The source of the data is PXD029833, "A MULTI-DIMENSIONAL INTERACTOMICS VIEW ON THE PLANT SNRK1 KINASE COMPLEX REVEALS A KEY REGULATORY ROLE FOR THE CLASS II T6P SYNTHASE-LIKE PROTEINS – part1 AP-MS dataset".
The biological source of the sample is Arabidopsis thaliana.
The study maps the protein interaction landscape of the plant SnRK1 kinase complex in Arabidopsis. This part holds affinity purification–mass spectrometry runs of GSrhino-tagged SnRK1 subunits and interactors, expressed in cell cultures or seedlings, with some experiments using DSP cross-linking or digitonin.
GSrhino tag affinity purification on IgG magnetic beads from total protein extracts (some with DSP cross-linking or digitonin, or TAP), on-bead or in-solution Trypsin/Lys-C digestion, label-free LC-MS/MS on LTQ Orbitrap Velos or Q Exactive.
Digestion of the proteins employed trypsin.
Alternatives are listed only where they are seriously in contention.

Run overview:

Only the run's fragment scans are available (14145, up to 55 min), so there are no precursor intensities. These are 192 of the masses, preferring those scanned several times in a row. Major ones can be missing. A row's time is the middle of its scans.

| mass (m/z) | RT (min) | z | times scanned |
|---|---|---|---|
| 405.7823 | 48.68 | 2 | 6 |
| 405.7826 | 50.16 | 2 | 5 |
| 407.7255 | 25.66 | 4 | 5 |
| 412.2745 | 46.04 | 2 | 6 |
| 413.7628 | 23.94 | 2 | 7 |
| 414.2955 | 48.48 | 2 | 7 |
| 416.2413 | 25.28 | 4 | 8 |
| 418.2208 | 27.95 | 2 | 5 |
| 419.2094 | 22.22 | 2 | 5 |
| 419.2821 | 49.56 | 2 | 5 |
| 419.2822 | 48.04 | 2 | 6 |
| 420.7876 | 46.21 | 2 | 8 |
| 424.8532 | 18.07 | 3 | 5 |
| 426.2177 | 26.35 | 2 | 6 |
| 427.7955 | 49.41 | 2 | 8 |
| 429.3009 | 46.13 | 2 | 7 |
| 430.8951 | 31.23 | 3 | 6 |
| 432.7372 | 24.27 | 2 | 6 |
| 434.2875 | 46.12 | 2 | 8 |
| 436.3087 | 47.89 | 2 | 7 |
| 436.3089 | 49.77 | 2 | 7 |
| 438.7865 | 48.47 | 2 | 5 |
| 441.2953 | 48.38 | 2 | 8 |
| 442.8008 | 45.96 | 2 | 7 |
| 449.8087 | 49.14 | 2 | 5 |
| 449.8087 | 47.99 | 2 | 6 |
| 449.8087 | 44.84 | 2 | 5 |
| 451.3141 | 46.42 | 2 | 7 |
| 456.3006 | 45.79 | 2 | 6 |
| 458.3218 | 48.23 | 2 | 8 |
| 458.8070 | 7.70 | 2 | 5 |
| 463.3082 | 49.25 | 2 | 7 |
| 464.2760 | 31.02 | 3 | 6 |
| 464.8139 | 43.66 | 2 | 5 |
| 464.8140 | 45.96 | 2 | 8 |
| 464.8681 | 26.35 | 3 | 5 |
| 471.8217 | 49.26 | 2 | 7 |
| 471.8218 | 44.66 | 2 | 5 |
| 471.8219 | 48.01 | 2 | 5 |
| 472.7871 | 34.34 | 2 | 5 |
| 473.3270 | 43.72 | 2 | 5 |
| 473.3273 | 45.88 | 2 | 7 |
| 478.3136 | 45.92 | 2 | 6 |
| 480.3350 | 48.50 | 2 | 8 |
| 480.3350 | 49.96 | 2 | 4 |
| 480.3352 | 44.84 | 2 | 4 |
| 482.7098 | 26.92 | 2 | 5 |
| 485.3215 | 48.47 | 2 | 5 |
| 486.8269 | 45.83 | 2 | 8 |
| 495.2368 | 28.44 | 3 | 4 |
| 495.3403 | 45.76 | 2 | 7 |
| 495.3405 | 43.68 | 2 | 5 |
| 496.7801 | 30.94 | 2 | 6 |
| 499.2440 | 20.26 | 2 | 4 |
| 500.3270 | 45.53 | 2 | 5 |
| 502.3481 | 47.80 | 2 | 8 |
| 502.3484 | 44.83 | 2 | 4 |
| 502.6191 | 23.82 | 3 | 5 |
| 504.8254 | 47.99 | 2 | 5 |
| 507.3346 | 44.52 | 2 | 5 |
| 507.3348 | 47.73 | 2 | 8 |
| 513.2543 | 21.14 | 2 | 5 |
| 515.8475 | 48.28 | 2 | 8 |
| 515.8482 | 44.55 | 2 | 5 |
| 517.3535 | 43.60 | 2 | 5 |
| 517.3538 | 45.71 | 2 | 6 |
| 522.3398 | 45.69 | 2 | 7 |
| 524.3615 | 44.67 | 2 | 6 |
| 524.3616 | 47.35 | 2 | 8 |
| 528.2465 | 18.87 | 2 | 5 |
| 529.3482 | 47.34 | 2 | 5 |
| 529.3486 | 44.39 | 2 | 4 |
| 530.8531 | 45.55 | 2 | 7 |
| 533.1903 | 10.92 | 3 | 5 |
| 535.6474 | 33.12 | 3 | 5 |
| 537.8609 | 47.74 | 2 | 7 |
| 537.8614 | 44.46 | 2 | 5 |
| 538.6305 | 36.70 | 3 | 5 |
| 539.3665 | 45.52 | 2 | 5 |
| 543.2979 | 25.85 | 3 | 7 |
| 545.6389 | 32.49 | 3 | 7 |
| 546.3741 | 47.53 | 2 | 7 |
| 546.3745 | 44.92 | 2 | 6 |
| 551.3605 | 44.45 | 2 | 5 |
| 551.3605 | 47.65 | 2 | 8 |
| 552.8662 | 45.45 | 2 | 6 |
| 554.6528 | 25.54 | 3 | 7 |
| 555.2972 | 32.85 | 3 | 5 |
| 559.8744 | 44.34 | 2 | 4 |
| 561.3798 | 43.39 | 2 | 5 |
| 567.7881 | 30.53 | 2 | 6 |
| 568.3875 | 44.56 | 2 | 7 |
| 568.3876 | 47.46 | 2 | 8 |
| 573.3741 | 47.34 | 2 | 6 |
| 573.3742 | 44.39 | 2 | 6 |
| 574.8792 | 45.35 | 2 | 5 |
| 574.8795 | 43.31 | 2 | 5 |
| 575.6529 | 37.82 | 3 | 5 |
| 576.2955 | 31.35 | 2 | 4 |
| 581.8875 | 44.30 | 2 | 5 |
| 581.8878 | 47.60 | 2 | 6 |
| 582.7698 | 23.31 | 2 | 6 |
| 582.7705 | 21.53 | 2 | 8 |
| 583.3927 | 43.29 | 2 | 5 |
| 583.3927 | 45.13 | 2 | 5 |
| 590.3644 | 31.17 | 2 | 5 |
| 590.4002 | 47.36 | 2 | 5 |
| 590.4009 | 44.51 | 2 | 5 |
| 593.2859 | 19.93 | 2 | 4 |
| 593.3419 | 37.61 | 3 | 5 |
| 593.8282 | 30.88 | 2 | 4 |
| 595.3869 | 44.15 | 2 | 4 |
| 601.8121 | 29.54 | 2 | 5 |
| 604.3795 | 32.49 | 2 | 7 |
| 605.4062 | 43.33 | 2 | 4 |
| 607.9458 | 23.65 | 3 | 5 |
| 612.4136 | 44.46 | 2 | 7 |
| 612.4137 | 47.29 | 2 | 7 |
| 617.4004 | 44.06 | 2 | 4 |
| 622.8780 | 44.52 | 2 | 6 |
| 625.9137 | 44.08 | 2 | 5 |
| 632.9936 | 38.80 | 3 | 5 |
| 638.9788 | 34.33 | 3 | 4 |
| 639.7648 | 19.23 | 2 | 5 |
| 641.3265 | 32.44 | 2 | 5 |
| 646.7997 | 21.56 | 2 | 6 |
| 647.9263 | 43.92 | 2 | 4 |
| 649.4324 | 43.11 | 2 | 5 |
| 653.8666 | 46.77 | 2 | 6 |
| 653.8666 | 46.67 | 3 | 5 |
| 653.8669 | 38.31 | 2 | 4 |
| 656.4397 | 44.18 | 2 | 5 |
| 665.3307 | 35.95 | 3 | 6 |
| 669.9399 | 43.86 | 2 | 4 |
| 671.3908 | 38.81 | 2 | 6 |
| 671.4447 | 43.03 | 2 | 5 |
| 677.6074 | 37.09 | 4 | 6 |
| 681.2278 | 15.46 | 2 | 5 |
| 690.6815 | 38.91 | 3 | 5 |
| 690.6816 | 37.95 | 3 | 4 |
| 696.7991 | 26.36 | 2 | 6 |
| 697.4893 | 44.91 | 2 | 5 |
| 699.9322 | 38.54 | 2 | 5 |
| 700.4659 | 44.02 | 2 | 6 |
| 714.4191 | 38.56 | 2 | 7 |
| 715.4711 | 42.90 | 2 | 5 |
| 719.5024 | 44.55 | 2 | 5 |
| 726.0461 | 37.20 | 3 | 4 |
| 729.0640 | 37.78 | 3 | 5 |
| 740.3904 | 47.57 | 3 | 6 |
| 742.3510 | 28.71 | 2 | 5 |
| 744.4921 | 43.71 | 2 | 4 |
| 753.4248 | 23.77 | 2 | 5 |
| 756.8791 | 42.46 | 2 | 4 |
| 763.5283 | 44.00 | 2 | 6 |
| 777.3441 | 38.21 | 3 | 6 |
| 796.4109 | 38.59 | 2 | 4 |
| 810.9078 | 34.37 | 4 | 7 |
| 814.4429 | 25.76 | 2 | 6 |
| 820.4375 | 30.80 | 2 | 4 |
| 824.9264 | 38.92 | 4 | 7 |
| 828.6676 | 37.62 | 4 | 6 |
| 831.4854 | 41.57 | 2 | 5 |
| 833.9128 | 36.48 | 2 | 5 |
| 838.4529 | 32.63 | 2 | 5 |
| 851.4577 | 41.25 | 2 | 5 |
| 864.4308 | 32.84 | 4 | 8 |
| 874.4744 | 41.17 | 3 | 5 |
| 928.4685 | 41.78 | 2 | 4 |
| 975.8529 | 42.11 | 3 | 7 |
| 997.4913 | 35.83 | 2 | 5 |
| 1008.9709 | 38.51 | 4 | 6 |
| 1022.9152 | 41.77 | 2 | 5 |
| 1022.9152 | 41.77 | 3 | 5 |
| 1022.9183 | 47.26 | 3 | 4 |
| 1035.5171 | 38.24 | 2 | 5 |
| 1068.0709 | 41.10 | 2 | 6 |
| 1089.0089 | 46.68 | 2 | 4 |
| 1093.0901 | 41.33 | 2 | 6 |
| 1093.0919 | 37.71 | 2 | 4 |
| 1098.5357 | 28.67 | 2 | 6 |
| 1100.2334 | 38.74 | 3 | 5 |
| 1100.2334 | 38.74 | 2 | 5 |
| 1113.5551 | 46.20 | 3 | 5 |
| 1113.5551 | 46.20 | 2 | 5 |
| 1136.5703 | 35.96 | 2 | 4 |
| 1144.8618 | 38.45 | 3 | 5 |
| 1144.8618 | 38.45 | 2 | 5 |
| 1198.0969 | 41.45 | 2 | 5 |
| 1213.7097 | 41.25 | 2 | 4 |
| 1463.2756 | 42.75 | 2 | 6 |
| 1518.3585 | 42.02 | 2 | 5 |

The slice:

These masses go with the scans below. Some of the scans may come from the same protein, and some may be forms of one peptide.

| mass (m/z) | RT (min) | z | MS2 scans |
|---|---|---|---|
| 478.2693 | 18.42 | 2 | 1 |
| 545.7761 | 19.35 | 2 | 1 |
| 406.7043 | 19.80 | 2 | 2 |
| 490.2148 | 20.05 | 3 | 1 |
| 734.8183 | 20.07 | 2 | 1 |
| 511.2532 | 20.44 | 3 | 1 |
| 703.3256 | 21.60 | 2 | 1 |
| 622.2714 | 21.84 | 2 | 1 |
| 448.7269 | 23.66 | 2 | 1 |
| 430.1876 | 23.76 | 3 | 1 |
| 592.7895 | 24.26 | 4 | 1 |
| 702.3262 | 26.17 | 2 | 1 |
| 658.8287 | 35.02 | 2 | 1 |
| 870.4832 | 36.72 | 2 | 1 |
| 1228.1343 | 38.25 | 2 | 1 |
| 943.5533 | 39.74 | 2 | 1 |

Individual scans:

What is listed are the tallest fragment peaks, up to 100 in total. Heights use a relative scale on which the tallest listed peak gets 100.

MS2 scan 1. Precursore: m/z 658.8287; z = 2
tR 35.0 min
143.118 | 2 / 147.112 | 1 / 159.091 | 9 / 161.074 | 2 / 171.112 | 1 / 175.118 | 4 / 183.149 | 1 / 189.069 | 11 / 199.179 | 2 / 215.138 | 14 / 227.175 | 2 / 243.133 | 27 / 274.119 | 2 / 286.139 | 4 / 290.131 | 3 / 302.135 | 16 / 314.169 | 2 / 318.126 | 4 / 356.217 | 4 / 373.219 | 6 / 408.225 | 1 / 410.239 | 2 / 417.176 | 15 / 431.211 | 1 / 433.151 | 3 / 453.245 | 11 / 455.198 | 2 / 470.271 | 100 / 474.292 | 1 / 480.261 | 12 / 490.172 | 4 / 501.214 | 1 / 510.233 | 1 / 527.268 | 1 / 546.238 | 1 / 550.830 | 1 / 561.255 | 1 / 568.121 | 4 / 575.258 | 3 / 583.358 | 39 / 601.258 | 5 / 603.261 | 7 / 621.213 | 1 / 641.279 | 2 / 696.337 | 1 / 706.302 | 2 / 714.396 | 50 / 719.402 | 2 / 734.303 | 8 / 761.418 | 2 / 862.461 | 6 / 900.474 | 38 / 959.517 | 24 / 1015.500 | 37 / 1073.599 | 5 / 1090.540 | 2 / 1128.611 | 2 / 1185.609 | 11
Candidates, best first:
#1 MGLDWMLPPTR (confidence 0.99)
From: Uncharacterized protein F14G9.10 (F14G9.10, Q9C7K4)
Peaks accounted for: {"143.118": "internal GL-28", "159.091": "imm W", "161.074": "a2", "171.112": "internal GL", "175.118": "y1", "189.069": "b2", "286.139": "internal GLD", "290.131": "internal WM-28", "318.126": "internal WM", "373.219": "y3", "417.176": "b4", "431.211": "internal WML", "433.151": "internal DWM", "453.245": "y4-17", "470.271": "y4", "546.238": "internal LDWM", "583.358": "y5", "603.261": "b5", "706.302": "a6", "714.396": "y6", "734.303": "b6", "900.474": "y7", "1015.500": "y8", "1185.609": "y10"}

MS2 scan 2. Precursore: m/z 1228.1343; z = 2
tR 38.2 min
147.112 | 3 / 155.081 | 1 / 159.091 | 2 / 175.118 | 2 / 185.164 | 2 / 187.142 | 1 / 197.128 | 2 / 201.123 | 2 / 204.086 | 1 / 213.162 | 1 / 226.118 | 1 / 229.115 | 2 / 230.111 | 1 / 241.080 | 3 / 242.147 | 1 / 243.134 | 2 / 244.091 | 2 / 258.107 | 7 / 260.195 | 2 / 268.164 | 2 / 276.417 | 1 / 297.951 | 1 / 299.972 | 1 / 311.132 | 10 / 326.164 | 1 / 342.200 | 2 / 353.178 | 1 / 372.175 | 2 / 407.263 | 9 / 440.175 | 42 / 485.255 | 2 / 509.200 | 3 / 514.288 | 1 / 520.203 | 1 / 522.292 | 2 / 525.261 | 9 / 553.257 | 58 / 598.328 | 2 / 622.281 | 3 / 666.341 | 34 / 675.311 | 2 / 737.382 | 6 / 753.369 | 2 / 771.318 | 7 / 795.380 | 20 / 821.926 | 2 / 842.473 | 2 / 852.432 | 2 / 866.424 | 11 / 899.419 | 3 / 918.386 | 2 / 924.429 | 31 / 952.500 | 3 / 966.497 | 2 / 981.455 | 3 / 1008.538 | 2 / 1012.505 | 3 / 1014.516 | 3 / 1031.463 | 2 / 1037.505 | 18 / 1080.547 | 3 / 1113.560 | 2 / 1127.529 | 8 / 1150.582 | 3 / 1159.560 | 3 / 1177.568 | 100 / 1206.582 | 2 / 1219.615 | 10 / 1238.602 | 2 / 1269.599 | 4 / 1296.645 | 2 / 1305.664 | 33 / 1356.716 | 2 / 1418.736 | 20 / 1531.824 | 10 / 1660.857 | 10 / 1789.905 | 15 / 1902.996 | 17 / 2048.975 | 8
Candidates, best first:
#1 (pyro)-QAQEIIEELLKPVDESQDFIK (confidence 0.99)
From: KH domain-containing protein At2g38610 (At2g38610, Q9ZVI3)
Peaks accounted for: {"147.112": "y1", "155.081": "a2", "197.128": "internal PV", "230.111": "internal QE-28", "243.134": "internal EI", "244.091": "internal QD", "258.107": "internal QE", "260.195": "y2", "311.132": "b3", "372.175": "internal IEE", "407.263": "y3", "440.175": "b4", "485.255": "internal EIIE", "522.292": "y4", "525.261": "a5", "553.257": "b5", "666.341": "b6", "737.382": "y6", "795.380": "b7", "821.926": "y14-18^2", "866.424": "y7", "924.429": "b8", "981.455": "y8", "1008.538": "y17^2", "1037.505": "b9", "1150.582": "b10", "1159.560": "y10-18", "1177.568": "y10", "1219.615": "precursor-17^2", "1305.664": "y11", "1418.736": "y12", "1531.824": "y13", "1660.857": "y14", "1789.905": "y15", "1902.996": "y16", "2048.975": "b18"}

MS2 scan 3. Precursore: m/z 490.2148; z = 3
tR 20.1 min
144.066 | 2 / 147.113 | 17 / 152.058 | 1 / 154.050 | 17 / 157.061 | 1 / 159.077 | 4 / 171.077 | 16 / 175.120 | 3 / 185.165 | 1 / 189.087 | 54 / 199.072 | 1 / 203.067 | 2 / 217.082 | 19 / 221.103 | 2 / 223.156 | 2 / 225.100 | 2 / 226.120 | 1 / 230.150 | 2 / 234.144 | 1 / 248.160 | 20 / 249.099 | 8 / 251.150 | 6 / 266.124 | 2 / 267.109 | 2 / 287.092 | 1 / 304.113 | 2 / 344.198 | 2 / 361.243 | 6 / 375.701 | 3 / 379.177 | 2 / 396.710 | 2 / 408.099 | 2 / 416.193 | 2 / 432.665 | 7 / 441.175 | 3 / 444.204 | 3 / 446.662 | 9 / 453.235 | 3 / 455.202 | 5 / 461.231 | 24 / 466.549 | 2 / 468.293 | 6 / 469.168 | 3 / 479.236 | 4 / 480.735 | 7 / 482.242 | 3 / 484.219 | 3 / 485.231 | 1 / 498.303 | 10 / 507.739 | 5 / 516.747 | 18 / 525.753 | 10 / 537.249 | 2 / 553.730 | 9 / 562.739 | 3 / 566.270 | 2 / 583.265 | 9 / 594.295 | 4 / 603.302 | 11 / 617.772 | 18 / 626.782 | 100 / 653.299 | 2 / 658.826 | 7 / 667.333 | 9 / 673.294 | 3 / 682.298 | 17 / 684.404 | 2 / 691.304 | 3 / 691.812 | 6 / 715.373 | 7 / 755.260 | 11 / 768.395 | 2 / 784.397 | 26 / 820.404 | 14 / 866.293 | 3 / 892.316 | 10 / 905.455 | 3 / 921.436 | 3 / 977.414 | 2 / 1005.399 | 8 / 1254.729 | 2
Candidates, best first:
#1 SESDEHGNDHLTK (confidence 0.99)
From: Midasin (MDN1, A0A1P8AUY4)
Peaks accounted for: {"147.113": "y1", "189.087": "a2", "199.072": "b2-18", "203.067": "internal SD", "217.082": "b2", "223.156": "internal HL-28", "230.150": "y2-18", "248.160": "y2", "249.099": "internal EH-18", "251.150": "internal HL", "267.109": "internal EH", "304.113": "b3", "361.243": "y3", "461.231": "y8^2", "469.168": "internal SDEH", "498.303": "y4", "516.747": "y9-18^2", "525.753": "y9^2", "583.265": "y10^2", "617.772": "y11-18^2", "626.782": "y11^2", "682.298": "y12-18^2", "691.304": "y12^2", "784.397": "y7"}

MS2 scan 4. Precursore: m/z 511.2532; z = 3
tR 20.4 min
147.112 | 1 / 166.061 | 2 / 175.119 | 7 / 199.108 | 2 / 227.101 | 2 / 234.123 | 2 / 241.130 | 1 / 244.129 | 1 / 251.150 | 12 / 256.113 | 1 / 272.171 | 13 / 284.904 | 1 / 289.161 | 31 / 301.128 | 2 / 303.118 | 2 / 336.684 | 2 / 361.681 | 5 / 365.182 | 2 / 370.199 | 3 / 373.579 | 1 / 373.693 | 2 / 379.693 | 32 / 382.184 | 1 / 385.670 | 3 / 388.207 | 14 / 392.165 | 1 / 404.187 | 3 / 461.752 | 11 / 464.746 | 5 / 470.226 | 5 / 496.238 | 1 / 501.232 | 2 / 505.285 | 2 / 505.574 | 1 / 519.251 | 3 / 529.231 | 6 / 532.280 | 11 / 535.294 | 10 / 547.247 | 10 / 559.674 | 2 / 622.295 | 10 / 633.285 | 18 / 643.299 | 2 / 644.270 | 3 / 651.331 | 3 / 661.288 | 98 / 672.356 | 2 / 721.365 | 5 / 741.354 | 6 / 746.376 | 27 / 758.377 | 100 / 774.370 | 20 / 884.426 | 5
Candidates, best first:
#1 RESSSNIPEKDNR (confidence 0.95)
From: Uncharacterized protein F14G9.10 (F14G9.10, Q9C7K4)
Peaks accounted for: {"175.119": "y1", "199.108": "internal PE-28", "227.101": "internal PE", "244.129": "internal KD", "289.161": "y2", "379.693": "y6^2", "404.187": "y3", "470.226": "internal PEKD", "505.574": "precursor-17^3", "519.251": "a5", "529.231": "b5-18", "532.280": "y4", "547.247": "b5", "622.295": "b11^2", "661.288": "b6", "741.354": "y6-17", "746.376": "a7", "758.377": "y6", "774.370": "b7"}

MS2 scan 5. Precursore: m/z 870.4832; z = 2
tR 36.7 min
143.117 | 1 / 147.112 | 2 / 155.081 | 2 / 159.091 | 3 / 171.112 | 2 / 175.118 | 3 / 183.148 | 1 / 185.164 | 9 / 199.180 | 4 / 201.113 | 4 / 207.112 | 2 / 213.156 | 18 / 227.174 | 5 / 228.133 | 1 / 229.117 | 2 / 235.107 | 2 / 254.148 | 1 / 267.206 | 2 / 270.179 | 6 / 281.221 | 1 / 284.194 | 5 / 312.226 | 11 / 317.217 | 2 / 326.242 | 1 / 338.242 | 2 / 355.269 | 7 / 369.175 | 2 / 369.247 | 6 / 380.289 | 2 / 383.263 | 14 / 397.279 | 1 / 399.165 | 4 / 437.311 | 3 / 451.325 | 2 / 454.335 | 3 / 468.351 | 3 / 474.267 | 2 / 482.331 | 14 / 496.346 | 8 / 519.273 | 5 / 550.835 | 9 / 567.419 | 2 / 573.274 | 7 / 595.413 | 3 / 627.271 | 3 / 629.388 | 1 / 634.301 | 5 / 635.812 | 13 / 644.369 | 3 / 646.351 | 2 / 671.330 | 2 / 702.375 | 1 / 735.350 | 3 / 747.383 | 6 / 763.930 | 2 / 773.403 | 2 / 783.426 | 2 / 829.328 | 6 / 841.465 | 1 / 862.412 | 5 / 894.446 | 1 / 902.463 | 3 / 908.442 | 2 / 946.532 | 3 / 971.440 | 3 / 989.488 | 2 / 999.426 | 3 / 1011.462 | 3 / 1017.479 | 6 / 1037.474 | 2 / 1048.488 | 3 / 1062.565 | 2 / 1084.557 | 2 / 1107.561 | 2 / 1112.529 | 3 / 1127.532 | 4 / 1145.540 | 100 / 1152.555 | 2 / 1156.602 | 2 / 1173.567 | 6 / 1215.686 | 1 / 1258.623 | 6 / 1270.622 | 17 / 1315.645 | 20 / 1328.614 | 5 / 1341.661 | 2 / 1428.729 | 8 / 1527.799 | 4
Candidates, best first:
#1 LVVLGIPWDIDSDGLK (confidence 0.99)
From: hypothetical protein (AT9943_LOCUS17721, A0A7G2F3V0)
Peaks accounted for: {"143.117": "internal LG-28", "147.112": "y1", "159.091": "imm W", "171.112": "internal LG", "185.164": "a2", "213.156": "b2", "229.117": "internal DI", "270.179": "internal VLG", "284.194": "internal LGI", "312.226": "b3", "317.217": "y3", "369.247": "internal VVLG", "383.263": "internal VLGI", "399.165": "internal PWD", "454.335": "a5", "482.331": "b5", "519.273": "y5", "567.419": "a6", "573.274": "y10^2", "595.413": "b6", "627.271": "internal PWDID", "634.301": "y6", "747.383": "y7", "862.412": "y8", "1048.488": "y9", "1127.532": "y10-18", "1145.540": "y10", "1258.623": "y11", "1315.645": "y12", "1428.729": "y13", "1527.799": "y14"}

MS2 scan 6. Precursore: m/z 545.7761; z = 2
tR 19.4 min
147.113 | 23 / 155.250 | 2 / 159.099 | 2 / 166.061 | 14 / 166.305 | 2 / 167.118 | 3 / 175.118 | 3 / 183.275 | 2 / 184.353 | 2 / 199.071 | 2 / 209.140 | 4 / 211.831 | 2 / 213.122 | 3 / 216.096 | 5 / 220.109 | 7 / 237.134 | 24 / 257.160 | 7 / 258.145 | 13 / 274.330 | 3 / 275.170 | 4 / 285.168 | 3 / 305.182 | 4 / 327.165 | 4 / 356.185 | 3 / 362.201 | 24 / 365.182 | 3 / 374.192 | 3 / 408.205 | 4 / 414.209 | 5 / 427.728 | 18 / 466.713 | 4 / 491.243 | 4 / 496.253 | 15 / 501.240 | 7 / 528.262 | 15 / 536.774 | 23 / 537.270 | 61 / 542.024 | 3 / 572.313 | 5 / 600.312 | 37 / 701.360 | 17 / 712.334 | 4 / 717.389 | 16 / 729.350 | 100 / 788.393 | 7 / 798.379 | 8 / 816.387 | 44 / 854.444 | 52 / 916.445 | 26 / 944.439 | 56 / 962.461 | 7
Candidates, best first:
#1 RQESVESQK (confidence 0.99)
From: Uncharacterized protein F14G9.10 (F14G9.10, Q9C7K4)
Peaks accounted for: {"147.113": "y1", "216.096": "internal SQ", "257.160": "y2-18", "258.145": "y2-17", "275.170": "y2", "285.168": "b2", "362.201": "y3", "365.182": "b6^2", "414.209": "b3", "491.243": "y4", "501.240": "b4", "536.774": "precursor-18^2", "537.270": "precursor-17^2", "572.313": "y5-18", "600.312": "b5", "701.360": "a6", "712.334": "b6-17", "729.350": "b6", "788.393": "y7-18", "798.379": "b7-18", "816.387": "b7", "916.445": "y8-18", "944.439": "b8"}

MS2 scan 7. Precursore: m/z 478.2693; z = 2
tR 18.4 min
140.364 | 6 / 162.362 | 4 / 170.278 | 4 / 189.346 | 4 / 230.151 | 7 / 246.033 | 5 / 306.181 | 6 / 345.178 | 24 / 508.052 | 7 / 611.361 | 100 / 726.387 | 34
Candidates, best first:
#1 TKDPNRPK (confidence 0.85)
#2 other (confidence 0.15)
From: High mobility group B protein 5 (HMGB5, O49597)
Peaks accounted for: {"230.151": "b2", "306.181": "y5^2", "345.178": "b3", "611.361": "y5", "726.387": "y6"}

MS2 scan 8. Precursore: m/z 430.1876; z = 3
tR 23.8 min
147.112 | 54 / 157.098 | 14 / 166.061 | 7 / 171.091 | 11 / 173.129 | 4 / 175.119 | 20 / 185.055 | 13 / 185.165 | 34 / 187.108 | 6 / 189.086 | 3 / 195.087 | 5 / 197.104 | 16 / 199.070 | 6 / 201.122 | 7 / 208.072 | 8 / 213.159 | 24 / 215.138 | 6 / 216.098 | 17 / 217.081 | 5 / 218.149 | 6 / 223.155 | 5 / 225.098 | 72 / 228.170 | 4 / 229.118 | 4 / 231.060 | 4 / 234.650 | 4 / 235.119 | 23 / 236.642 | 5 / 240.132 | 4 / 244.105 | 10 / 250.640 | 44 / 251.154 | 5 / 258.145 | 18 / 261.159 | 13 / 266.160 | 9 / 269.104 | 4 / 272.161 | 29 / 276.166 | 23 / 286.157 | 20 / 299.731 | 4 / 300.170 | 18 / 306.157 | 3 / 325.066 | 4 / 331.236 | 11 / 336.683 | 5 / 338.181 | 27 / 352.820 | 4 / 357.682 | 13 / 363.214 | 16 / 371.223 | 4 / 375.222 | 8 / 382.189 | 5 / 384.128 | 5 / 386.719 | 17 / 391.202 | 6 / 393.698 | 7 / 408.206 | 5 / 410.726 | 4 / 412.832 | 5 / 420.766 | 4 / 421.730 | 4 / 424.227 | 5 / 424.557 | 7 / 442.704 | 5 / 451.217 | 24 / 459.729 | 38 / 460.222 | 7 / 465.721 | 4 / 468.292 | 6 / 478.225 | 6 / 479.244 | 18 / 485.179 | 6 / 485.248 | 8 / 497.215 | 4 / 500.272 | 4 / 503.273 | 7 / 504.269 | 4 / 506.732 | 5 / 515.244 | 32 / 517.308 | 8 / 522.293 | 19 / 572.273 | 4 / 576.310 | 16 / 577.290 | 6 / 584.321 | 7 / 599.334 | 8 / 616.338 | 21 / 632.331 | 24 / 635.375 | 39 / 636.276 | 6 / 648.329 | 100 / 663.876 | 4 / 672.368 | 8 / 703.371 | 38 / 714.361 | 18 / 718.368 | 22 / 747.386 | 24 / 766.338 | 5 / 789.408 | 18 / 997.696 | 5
Candidates, best first:
#1 NEDDTDMHLAK (confidence 0.90)
From: Uncharacterized protein F14G9.10 (F14G9.10, Q9C7K4)
Peaks accounted for: {"147.112": "y1", "201.122": "y2-17", "216.098": "a2", "218.149": "y2", "234.650": "y4^2", "300.170": "y5^2", "331.236": "y3", "357.682": "y6^2", "408.206": "y7^2", "465.721": "y8^2", "468.292": "y4", "599.334": "y5", "714.361": "y6"}

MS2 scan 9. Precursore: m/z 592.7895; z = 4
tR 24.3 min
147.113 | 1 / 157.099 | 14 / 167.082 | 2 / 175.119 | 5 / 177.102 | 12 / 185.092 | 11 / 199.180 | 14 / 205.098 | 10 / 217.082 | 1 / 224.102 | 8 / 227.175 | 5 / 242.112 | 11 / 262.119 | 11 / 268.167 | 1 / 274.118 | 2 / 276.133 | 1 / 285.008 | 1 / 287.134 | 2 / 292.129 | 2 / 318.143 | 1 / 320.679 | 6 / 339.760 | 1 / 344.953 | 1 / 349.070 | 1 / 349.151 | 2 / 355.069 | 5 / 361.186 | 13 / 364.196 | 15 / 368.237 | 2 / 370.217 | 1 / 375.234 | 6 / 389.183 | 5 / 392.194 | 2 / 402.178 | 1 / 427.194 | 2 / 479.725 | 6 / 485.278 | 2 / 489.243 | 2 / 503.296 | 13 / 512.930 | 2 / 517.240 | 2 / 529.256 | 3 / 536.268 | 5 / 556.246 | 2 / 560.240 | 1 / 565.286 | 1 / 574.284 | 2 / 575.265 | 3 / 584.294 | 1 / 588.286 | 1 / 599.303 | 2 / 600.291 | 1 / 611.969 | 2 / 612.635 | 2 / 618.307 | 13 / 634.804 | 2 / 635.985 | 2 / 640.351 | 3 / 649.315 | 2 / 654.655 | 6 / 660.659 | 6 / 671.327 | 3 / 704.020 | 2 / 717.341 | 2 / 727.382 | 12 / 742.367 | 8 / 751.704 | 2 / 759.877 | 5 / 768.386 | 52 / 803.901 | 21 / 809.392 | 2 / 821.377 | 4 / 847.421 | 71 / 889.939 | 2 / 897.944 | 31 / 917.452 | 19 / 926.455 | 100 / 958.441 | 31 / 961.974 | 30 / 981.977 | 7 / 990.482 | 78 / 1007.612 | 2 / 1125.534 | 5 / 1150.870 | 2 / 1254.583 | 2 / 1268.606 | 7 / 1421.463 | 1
Candidates, best first:
#1 SQ(deam)THRNEDSKLISEAAAHMNK (confidence 0.65)
#2 SQTHRN(deam)EDSKLISEAAAHMNK (confidence 0.25)
#3 other (confidence 0.10)
From: Uncharacterized protein F14G9.10 (F14G9.10, Q9C7K4)
Fragments explained for the first candidate: {"147.113": "y1", "217.082": "b2", "392.194": "y3", "479.725": "y9^2", "529.256": "y4", "536.268": "y10^2", "584.294": "y11-17^2", "588.286": "precursor-18^4", "600.291": "y5", "649.315": "b11^2", "671.327": "y6", "742.367": "y7", "958.441": "y9"}

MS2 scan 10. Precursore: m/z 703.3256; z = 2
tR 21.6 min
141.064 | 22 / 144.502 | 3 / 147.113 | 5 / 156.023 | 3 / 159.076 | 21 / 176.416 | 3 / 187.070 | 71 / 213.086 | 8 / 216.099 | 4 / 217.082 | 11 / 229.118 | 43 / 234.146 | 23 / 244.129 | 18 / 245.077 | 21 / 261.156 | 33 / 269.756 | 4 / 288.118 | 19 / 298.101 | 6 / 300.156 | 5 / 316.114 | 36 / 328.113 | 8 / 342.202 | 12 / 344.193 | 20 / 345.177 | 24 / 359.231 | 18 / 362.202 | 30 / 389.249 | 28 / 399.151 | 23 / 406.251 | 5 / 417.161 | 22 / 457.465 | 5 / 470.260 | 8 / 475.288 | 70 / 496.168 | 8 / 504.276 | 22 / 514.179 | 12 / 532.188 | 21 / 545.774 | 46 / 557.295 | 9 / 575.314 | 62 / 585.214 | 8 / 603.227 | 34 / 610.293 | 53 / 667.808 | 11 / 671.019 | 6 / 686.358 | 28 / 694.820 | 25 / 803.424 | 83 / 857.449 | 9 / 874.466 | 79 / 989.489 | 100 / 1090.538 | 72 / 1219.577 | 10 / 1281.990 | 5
Candidates, best first:
#1 ADETDAVEADKNK (confidence 0.99)
From: CBF1-interacting co-repressor CIR N-terminal domain-containing protein (AN1_LOCUS10939, A0A654F1U4)
Peaks accounted for: {"147.113": "y1", "159.076": "a2", "187.070": "b2", "217.082": "internal TD", "229.118": "internal VE", "244.129": "y2-17", "245.077": "internal DE", "261.156": "y2", "288.118": "a3", "298.101": "b3-18", "300.156": "internal AVE", "316.114": "b3", "389.249": "y3", "399.151": "b4-18", "417.161": "b4", "504.276": "y4", "514.179": "b5-18", "532.188": "b5", "545.774": "y10^2", "575.314": "y5", "585.214": "b6-18", "603.227": "b6", "610.293": "y11^2", "667.808": "y12^2", "694.820": "precursor-17^2", "803.424": "y7", "874.466": "y8", "989.489": "y9", "1090.538": "y10", "1219.577": "y11"}

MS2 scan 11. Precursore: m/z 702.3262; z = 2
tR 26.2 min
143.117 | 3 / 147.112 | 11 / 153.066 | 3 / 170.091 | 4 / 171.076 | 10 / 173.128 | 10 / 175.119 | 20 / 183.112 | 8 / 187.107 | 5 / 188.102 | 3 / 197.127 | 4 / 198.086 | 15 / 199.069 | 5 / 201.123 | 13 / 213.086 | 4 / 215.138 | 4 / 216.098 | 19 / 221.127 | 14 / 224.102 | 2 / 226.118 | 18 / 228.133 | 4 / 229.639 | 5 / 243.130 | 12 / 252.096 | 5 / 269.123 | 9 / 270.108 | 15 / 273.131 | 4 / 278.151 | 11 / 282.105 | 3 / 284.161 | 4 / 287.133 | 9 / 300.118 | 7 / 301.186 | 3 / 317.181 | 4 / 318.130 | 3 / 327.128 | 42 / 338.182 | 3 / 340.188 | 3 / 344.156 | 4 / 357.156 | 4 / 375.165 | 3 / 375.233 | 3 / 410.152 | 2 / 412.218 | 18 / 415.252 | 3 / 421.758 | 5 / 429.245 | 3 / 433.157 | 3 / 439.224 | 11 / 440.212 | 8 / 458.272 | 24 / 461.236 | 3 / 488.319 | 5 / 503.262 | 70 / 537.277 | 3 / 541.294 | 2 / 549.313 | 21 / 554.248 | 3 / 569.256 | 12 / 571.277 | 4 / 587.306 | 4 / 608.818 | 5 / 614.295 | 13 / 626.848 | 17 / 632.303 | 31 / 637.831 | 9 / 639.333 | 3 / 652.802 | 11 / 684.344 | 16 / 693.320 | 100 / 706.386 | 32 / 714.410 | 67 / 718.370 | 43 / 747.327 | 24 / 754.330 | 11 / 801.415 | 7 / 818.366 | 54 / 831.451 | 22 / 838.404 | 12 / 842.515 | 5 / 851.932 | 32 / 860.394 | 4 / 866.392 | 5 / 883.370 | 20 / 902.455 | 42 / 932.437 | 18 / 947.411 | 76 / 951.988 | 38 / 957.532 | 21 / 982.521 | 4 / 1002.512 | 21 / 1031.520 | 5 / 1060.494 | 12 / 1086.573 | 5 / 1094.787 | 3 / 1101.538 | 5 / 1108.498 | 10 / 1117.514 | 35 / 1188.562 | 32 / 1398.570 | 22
Candidates, best first:
#1 QSAGLEADEPQMK (confidence 0.99)
From: Midasin (MDN1, A0A1P8AUY4)
Peaks accounted for: {"147.112": "y1", "188.102": "a2", "198.086": "b2-18", "199.069": "b2-17", "216.098": "b2", "226.118": "internal PQ", "269.123": "b3-18", "270.108": "b3-17", "278.151": "y2", "287.133": "b3", "327.128": "b4-17", "344.156": "b4", "357.156": "internal PQM", "439.224": "b5-18", "440.212": "b5-17", "503.262": "y4", "569.256": "b6-17", "614.295": "y5-18", "632.303": "y5", "693.320": "precursor-18^2", "747.327": "y6", "754.330": "b8-18", "818.366": "y7", "883.370": "b9-18", "947.411": "y8", "1060.494": "y9", "1117.514": "y10", "1188.562": "y11"}

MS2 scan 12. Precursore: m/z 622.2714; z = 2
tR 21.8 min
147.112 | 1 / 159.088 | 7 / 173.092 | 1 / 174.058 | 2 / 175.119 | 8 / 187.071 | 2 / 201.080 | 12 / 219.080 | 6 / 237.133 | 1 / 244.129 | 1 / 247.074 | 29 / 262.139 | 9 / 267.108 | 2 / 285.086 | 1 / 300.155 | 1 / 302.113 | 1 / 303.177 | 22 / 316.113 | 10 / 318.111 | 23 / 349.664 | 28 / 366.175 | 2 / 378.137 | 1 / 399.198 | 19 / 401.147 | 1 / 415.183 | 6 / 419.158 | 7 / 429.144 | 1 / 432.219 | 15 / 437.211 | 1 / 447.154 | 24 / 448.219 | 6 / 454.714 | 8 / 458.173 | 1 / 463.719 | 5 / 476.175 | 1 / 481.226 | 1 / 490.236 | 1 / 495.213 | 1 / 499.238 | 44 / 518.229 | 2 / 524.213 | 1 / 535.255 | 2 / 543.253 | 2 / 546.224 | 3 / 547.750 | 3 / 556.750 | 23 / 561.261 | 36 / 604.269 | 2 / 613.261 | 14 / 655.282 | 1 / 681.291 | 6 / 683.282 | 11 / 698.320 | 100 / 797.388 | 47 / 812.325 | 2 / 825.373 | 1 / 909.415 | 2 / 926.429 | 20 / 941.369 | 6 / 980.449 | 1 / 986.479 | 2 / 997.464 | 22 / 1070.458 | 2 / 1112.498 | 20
Candidates, best first:
#1 MDAEVHEEQR (confidence 0.99)
From: CBF1-interacting co-repressor CIR N-terminal domain-containing protein (AN1_LOCUS10939, A0A654F1U4)
Peaks accounted for: {"175.119": "y1", "187.071": "internal DA", "219.080": "a2", "237.133": "internal VH", "247.074": "b2", "267.108": "internal HE", "300.155": "internal AEV", "303.177": "y2", "316.113": "internal DAE", "318.111": "b3", "349.664": "y5^2", "366.175": "internal EVH", "399.198": "y6^2", "415.183": "internal DAEV", "419.158": "a4", "429.144": "b4-18", "432.219": "y3", "437.211": "internal AEVH", "447.154": "b4", "454.714": "y7-18^2", "463.719": "y7^2", "490.236": "y8-18^2", "499.238": "y8^2", "518.229": "a5", "543.253": "y4-18", "546.224": "b5", "547.750": "y9-18^2", "556.750": "y9^2", "561.261": "y4", "613.261": "precursor-18^2", "655.282": "a6", "681.291": "y5-17", "683.282": "b6", "698.320": "y5", "797.388": "y6", "812.325": "b7", "926.429": "y7", "941.369": "b8", "980.449": "y8-17", "997.464": "y8", "1112.498": "y9"}

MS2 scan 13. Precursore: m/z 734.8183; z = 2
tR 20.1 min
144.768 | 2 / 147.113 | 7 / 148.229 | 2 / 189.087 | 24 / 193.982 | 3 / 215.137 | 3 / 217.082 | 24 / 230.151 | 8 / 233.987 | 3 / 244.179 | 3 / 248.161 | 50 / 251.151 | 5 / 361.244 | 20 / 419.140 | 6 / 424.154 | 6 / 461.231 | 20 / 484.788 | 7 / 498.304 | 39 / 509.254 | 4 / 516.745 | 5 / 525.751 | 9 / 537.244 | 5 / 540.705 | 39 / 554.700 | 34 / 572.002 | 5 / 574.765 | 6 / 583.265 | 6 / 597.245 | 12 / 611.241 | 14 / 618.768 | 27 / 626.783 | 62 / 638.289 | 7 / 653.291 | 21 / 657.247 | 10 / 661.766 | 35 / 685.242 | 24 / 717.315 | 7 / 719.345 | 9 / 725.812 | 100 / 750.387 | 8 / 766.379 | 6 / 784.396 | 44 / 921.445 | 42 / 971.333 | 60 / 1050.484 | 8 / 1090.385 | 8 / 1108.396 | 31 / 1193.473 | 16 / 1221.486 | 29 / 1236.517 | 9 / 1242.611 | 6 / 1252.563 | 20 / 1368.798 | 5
The same neutral mass as scan 3, in a different charge state and at about the same time. The peaks in common include scan 3's y2, y3, y4, y7, y8^2, y9^2, y10^2 and y11^2.
Candidates, best first:
#1 SESDEHGNDHLTK (confidence 0.99)
From: Midasin (MDN1, A0A1P8AUY4)
Peaks accounted for: {"147.113": "y1", "189.087": "a2", "215.137": "internal LT", "217.082": "b2", "230.151": "y2-18", "248.161": "y2", "251.151": "internal HL", "361.244": "y3", "419.140": "b4", "424.154": "internal HGND", "461.231": "y8^2", "498.304": "y4", "516.745": "y9-18^2", "525.751": "y9^2", "554.700": "b10^2", "583.265": "y10^2", "611.241": "b11^2", "626.783": "y11^2", "657.247": "a6", "661.766": "b12^2", "685.242": "b6", "725.812": "precursor-18^2", "766.379": "y7-18", "784.396": "y7", "921.445": "y8", "971.333": "b9", "1050.484": "y9", "1090.385": "b10-18", "1108.396": "b10", "1221.486": "b11", "1252.563": "y11"}

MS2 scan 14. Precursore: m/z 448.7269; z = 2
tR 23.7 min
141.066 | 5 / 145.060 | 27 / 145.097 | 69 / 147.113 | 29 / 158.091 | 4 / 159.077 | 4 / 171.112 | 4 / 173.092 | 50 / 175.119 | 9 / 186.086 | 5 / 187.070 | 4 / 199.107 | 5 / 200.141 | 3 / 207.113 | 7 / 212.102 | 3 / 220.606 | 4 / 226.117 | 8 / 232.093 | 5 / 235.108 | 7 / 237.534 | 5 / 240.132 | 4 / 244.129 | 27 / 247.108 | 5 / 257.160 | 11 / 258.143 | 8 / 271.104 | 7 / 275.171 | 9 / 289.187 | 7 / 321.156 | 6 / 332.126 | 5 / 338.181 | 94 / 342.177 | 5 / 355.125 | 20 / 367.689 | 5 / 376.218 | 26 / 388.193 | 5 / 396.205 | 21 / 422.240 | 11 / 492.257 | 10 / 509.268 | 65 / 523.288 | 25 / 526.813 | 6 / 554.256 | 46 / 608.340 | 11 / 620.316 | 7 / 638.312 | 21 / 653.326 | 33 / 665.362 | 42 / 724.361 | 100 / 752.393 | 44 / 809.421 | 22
Candidates, best first:
#1 SGSGVSFQK (confidence 0.99)
From: CBF1-interacting co-repressor CIR N-terminal domain-containing protein (AN1_LOCUS10939, A0A654F1U4)
Peaks accounted for: {"145.060": "b2", "147.113": "y1", "226.117": "internal SGV-18", "232.093": "b3", "244.129": "internal SGV", "257.160": "y2-18", "258.143": "y2-17", "271.104": "b4-18", "275.171": "y2", "396.205": "y8-18^2", "422.240": "y3", "509.268": "y4", "608.340": "y5", "665.362": "y6", "752.393": "y7", "809.421": "y8"}

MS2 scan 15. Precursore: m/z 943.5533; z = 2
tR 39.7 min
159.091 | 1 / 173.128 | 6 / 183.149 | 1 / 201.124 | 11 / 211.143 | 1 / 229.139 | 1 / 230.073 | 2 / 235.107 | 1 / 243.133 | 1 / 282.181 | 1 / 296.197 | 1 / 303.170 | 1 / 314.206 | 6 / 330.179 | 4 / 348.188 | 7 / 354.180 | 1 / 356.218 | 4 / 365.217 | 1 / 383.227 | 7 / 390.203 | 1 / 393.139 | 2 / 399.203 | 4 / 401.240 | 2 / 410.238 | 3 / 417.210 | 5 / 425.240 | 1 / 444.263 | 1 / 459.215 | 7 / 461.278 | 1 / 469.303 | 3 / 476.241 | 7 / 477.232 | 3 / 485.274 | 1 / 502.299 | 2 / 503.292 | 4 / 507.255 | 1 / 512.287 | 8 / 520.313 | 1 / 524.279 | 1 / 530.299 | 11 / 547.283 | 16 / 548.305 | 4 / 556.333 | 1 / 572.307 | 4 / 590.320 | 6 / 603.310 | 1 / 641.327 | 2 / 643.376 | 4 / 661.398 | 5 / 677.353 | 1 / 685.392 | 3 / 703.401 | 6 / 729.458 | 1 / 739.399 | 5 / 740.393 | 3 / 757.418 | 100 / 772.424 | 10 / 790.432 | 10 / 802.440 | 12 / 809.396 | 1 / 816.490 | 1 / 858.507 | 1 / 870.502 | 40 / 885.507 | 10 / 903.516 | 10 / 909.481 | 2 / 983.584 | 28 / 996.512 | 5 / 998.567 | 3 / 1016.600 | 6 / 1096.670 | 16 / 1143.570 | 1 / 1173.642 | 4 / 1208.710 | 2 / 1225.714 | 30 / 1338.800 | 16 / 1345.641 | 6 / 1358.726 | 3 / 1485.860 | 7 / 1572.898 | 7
Candidates, best first:
#1 SLLSFIEILIPIAQNSK (confidence 0.99)
From: Midasin (MDN1, A0A1P8AUY4)
Peaks accounted for: {"173.128": "a2", "183.149": "internal IP-28", "201.124": "b2", "211.143": "internal IP", "235.107": "internal SF", "243.133": "internal IE", "282.181": "internal PIA", "296.197": "b3-18", "314.206": "b3", "330.179": "y3-18", "348.188": "y3", "356.218": "internal IEI", "383.227": "b4-18", "390.203": "internal FIE", "401.240": "b4", "410.238": "internal PIAQ", "459.215": "y4-17", "461.278": "internal LLSF", "469.303": "internal IEIL", "476.241": "y4", "477.232": "internal SFIE", "520.313": "a5", "524.279": "internal PIAQN", "530.299": "b5-18", "547.283": "y5", "548.305": "b5", "643.376": "b6-18", "661.398": "b6", "739.399": "y7-18", "740.393": "y7-17", "757.418": "y7", "772.424": "b7-18", "790.432": "b7", "870.502": "y8", "885.507": "b8-18", "903.516": "b8", "983.584": "y9", "1016.600": "b9", "1096.670": "y10", "1225.714": "y11", "1338.800": "y12", "1485.860": "y13", "1572.898": "y14"}

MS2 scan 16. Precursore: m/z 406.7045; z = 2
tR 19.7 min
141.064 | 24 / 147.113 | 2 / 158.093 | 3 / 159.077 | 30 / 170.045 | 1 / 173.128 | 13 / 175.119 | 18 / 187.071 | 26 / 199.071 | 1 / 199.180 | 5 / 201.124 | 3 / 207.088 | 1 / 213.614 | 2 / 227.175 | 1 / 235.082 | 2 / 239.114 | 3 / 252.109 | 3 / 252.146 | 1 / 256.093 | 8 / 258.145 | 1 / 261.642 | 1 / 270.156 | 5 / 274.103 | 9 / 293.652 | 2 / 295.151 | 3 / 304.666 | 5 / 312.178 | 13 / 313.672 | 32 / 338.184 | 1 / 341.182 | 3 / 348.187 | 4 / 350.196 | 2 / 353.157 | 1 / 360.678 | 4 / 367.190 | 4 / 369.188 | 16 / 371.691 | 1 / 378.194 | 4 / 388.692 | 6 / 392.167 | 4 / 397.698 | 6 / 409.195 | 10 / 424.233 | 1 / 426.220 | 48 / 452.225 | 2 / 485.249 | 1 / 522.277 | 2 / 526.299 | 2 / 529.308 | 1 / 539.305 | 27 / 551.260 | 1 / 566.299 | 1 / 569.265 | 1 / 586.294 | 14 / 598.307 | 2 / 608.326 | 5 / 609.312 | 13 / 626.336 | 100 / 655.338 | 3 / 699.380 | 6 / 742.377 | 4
Candidates, best first:
#1 GESLNHR (confidence 0.98)
From: Uncharacterized protein F14G9.10 (F14G9.10, Q9C7K4)
Peaks accounted for: {"158.093": "y1-17", "159.077": "a2", "173.128": "internal SL-28", "175.119": "y1", "187.071": "b2", "201.124": "internal SL", "252.109": "internal NH", "256.093": "b3-18", "261.642": "y4-17^2", "270.156": "y4^2", "274.103": "b3", "295.151": "y2-17", "304.666": "y5-18^2", "312.178": "y2", "313.672": "y5^2", "369.188": "y6-18^2", "378.194": "y6^2", "397.698": "precursor-18^2", "409.195": "y3-17", "426.220": "y3", "452.225": "internal SLNH", "522.277": "y4-17", "539.305": "y4", "608.326": "y5-18", "609.312": "y5-17", "626.336": "y5"}

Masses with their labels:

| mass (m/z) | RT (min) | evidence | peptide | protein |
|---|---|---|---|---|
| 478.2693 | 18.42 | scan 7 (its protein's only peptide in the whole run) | TKDPNRPK | HMGB5 (rests on one peptide) |
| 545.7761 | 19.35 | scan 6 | RQESVESQK | F14G9.10 |
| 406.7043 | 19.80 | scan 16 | GESLNHR | F14G9.10 |
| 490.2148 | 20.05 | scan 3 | SESDEHGNDHLTK | MDN1 |
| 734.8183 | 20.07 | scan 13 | SESDEHGNDHLTK | MDN1 |
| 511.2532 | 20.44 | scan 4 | RESSSNIPEKDNR | F14G9.10 |
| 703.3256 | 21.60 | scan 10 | ADETDAVEADKNK | CBF1-interacting co-repressor CIR N-terminal domain-containing protein (A0A654F1U4) |
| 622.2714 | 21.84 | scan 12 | MDAEVHEEQR | CBF1-interacting co-repressor CIR N-terminal domain-containing protein (A0A654F1U4) |
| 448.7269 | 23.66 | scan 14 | SGSGVSFQK | CBF1-interacting co-repressor CIR N-terminal domain-containing protein (A0A654F1U4) |
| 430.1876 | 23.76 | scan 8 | NEDDTDMHLAK | F14G9.10 |
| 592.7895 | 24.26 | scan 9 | SQ(deam)THRNEDSKLISEAAAHMNK (uncertain) | F14G9.10 |
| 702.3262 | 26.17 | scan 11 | QSAGLEADEPQMK | MDN1 |
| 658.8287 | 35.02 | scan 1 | MGLDWMLPPTR | F14G9.10 |
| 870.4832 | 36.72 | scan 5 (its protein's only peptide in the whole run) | LVVLGIPWDIDSDGLK | hypothetical protein (A0A7G2F3V0) (rests on one peptide) |
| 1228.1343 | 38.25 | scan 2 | (pyro)-QAQEIIEELLKPVDESQDFIK | At2g38610 |
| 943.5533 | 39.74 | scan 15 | SLLSFIEILIPIAQNSK | MDN1 |

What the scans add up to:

- Scans 1, 4, 6, 8, 9 and 16: 6 peptides of Uncharacterized protein F14G9.10 (F14G9.10, Q9C7K4). These scans cover residues 193-203, 355-361, 379-399, 520-530, 562-574 and 779-787 of its 807 residues.
- Scans 3, 11, 13 and 15: 3 peptides of Midasin (MDN1, A0A1P8AUY4). These scans cover residues 305-317, 2839-2851 and 4287-4303 of its 5400 residues.
- Scans 10, 12 and 14: 3 peptides of CBF1-interacting co-repressor CIR N-terminal domain-containing protein (AN1_LOCUS10939, A0A654F1U4). These scans cover residues 84-92, 415-424 and 431-443 of its 493 residues.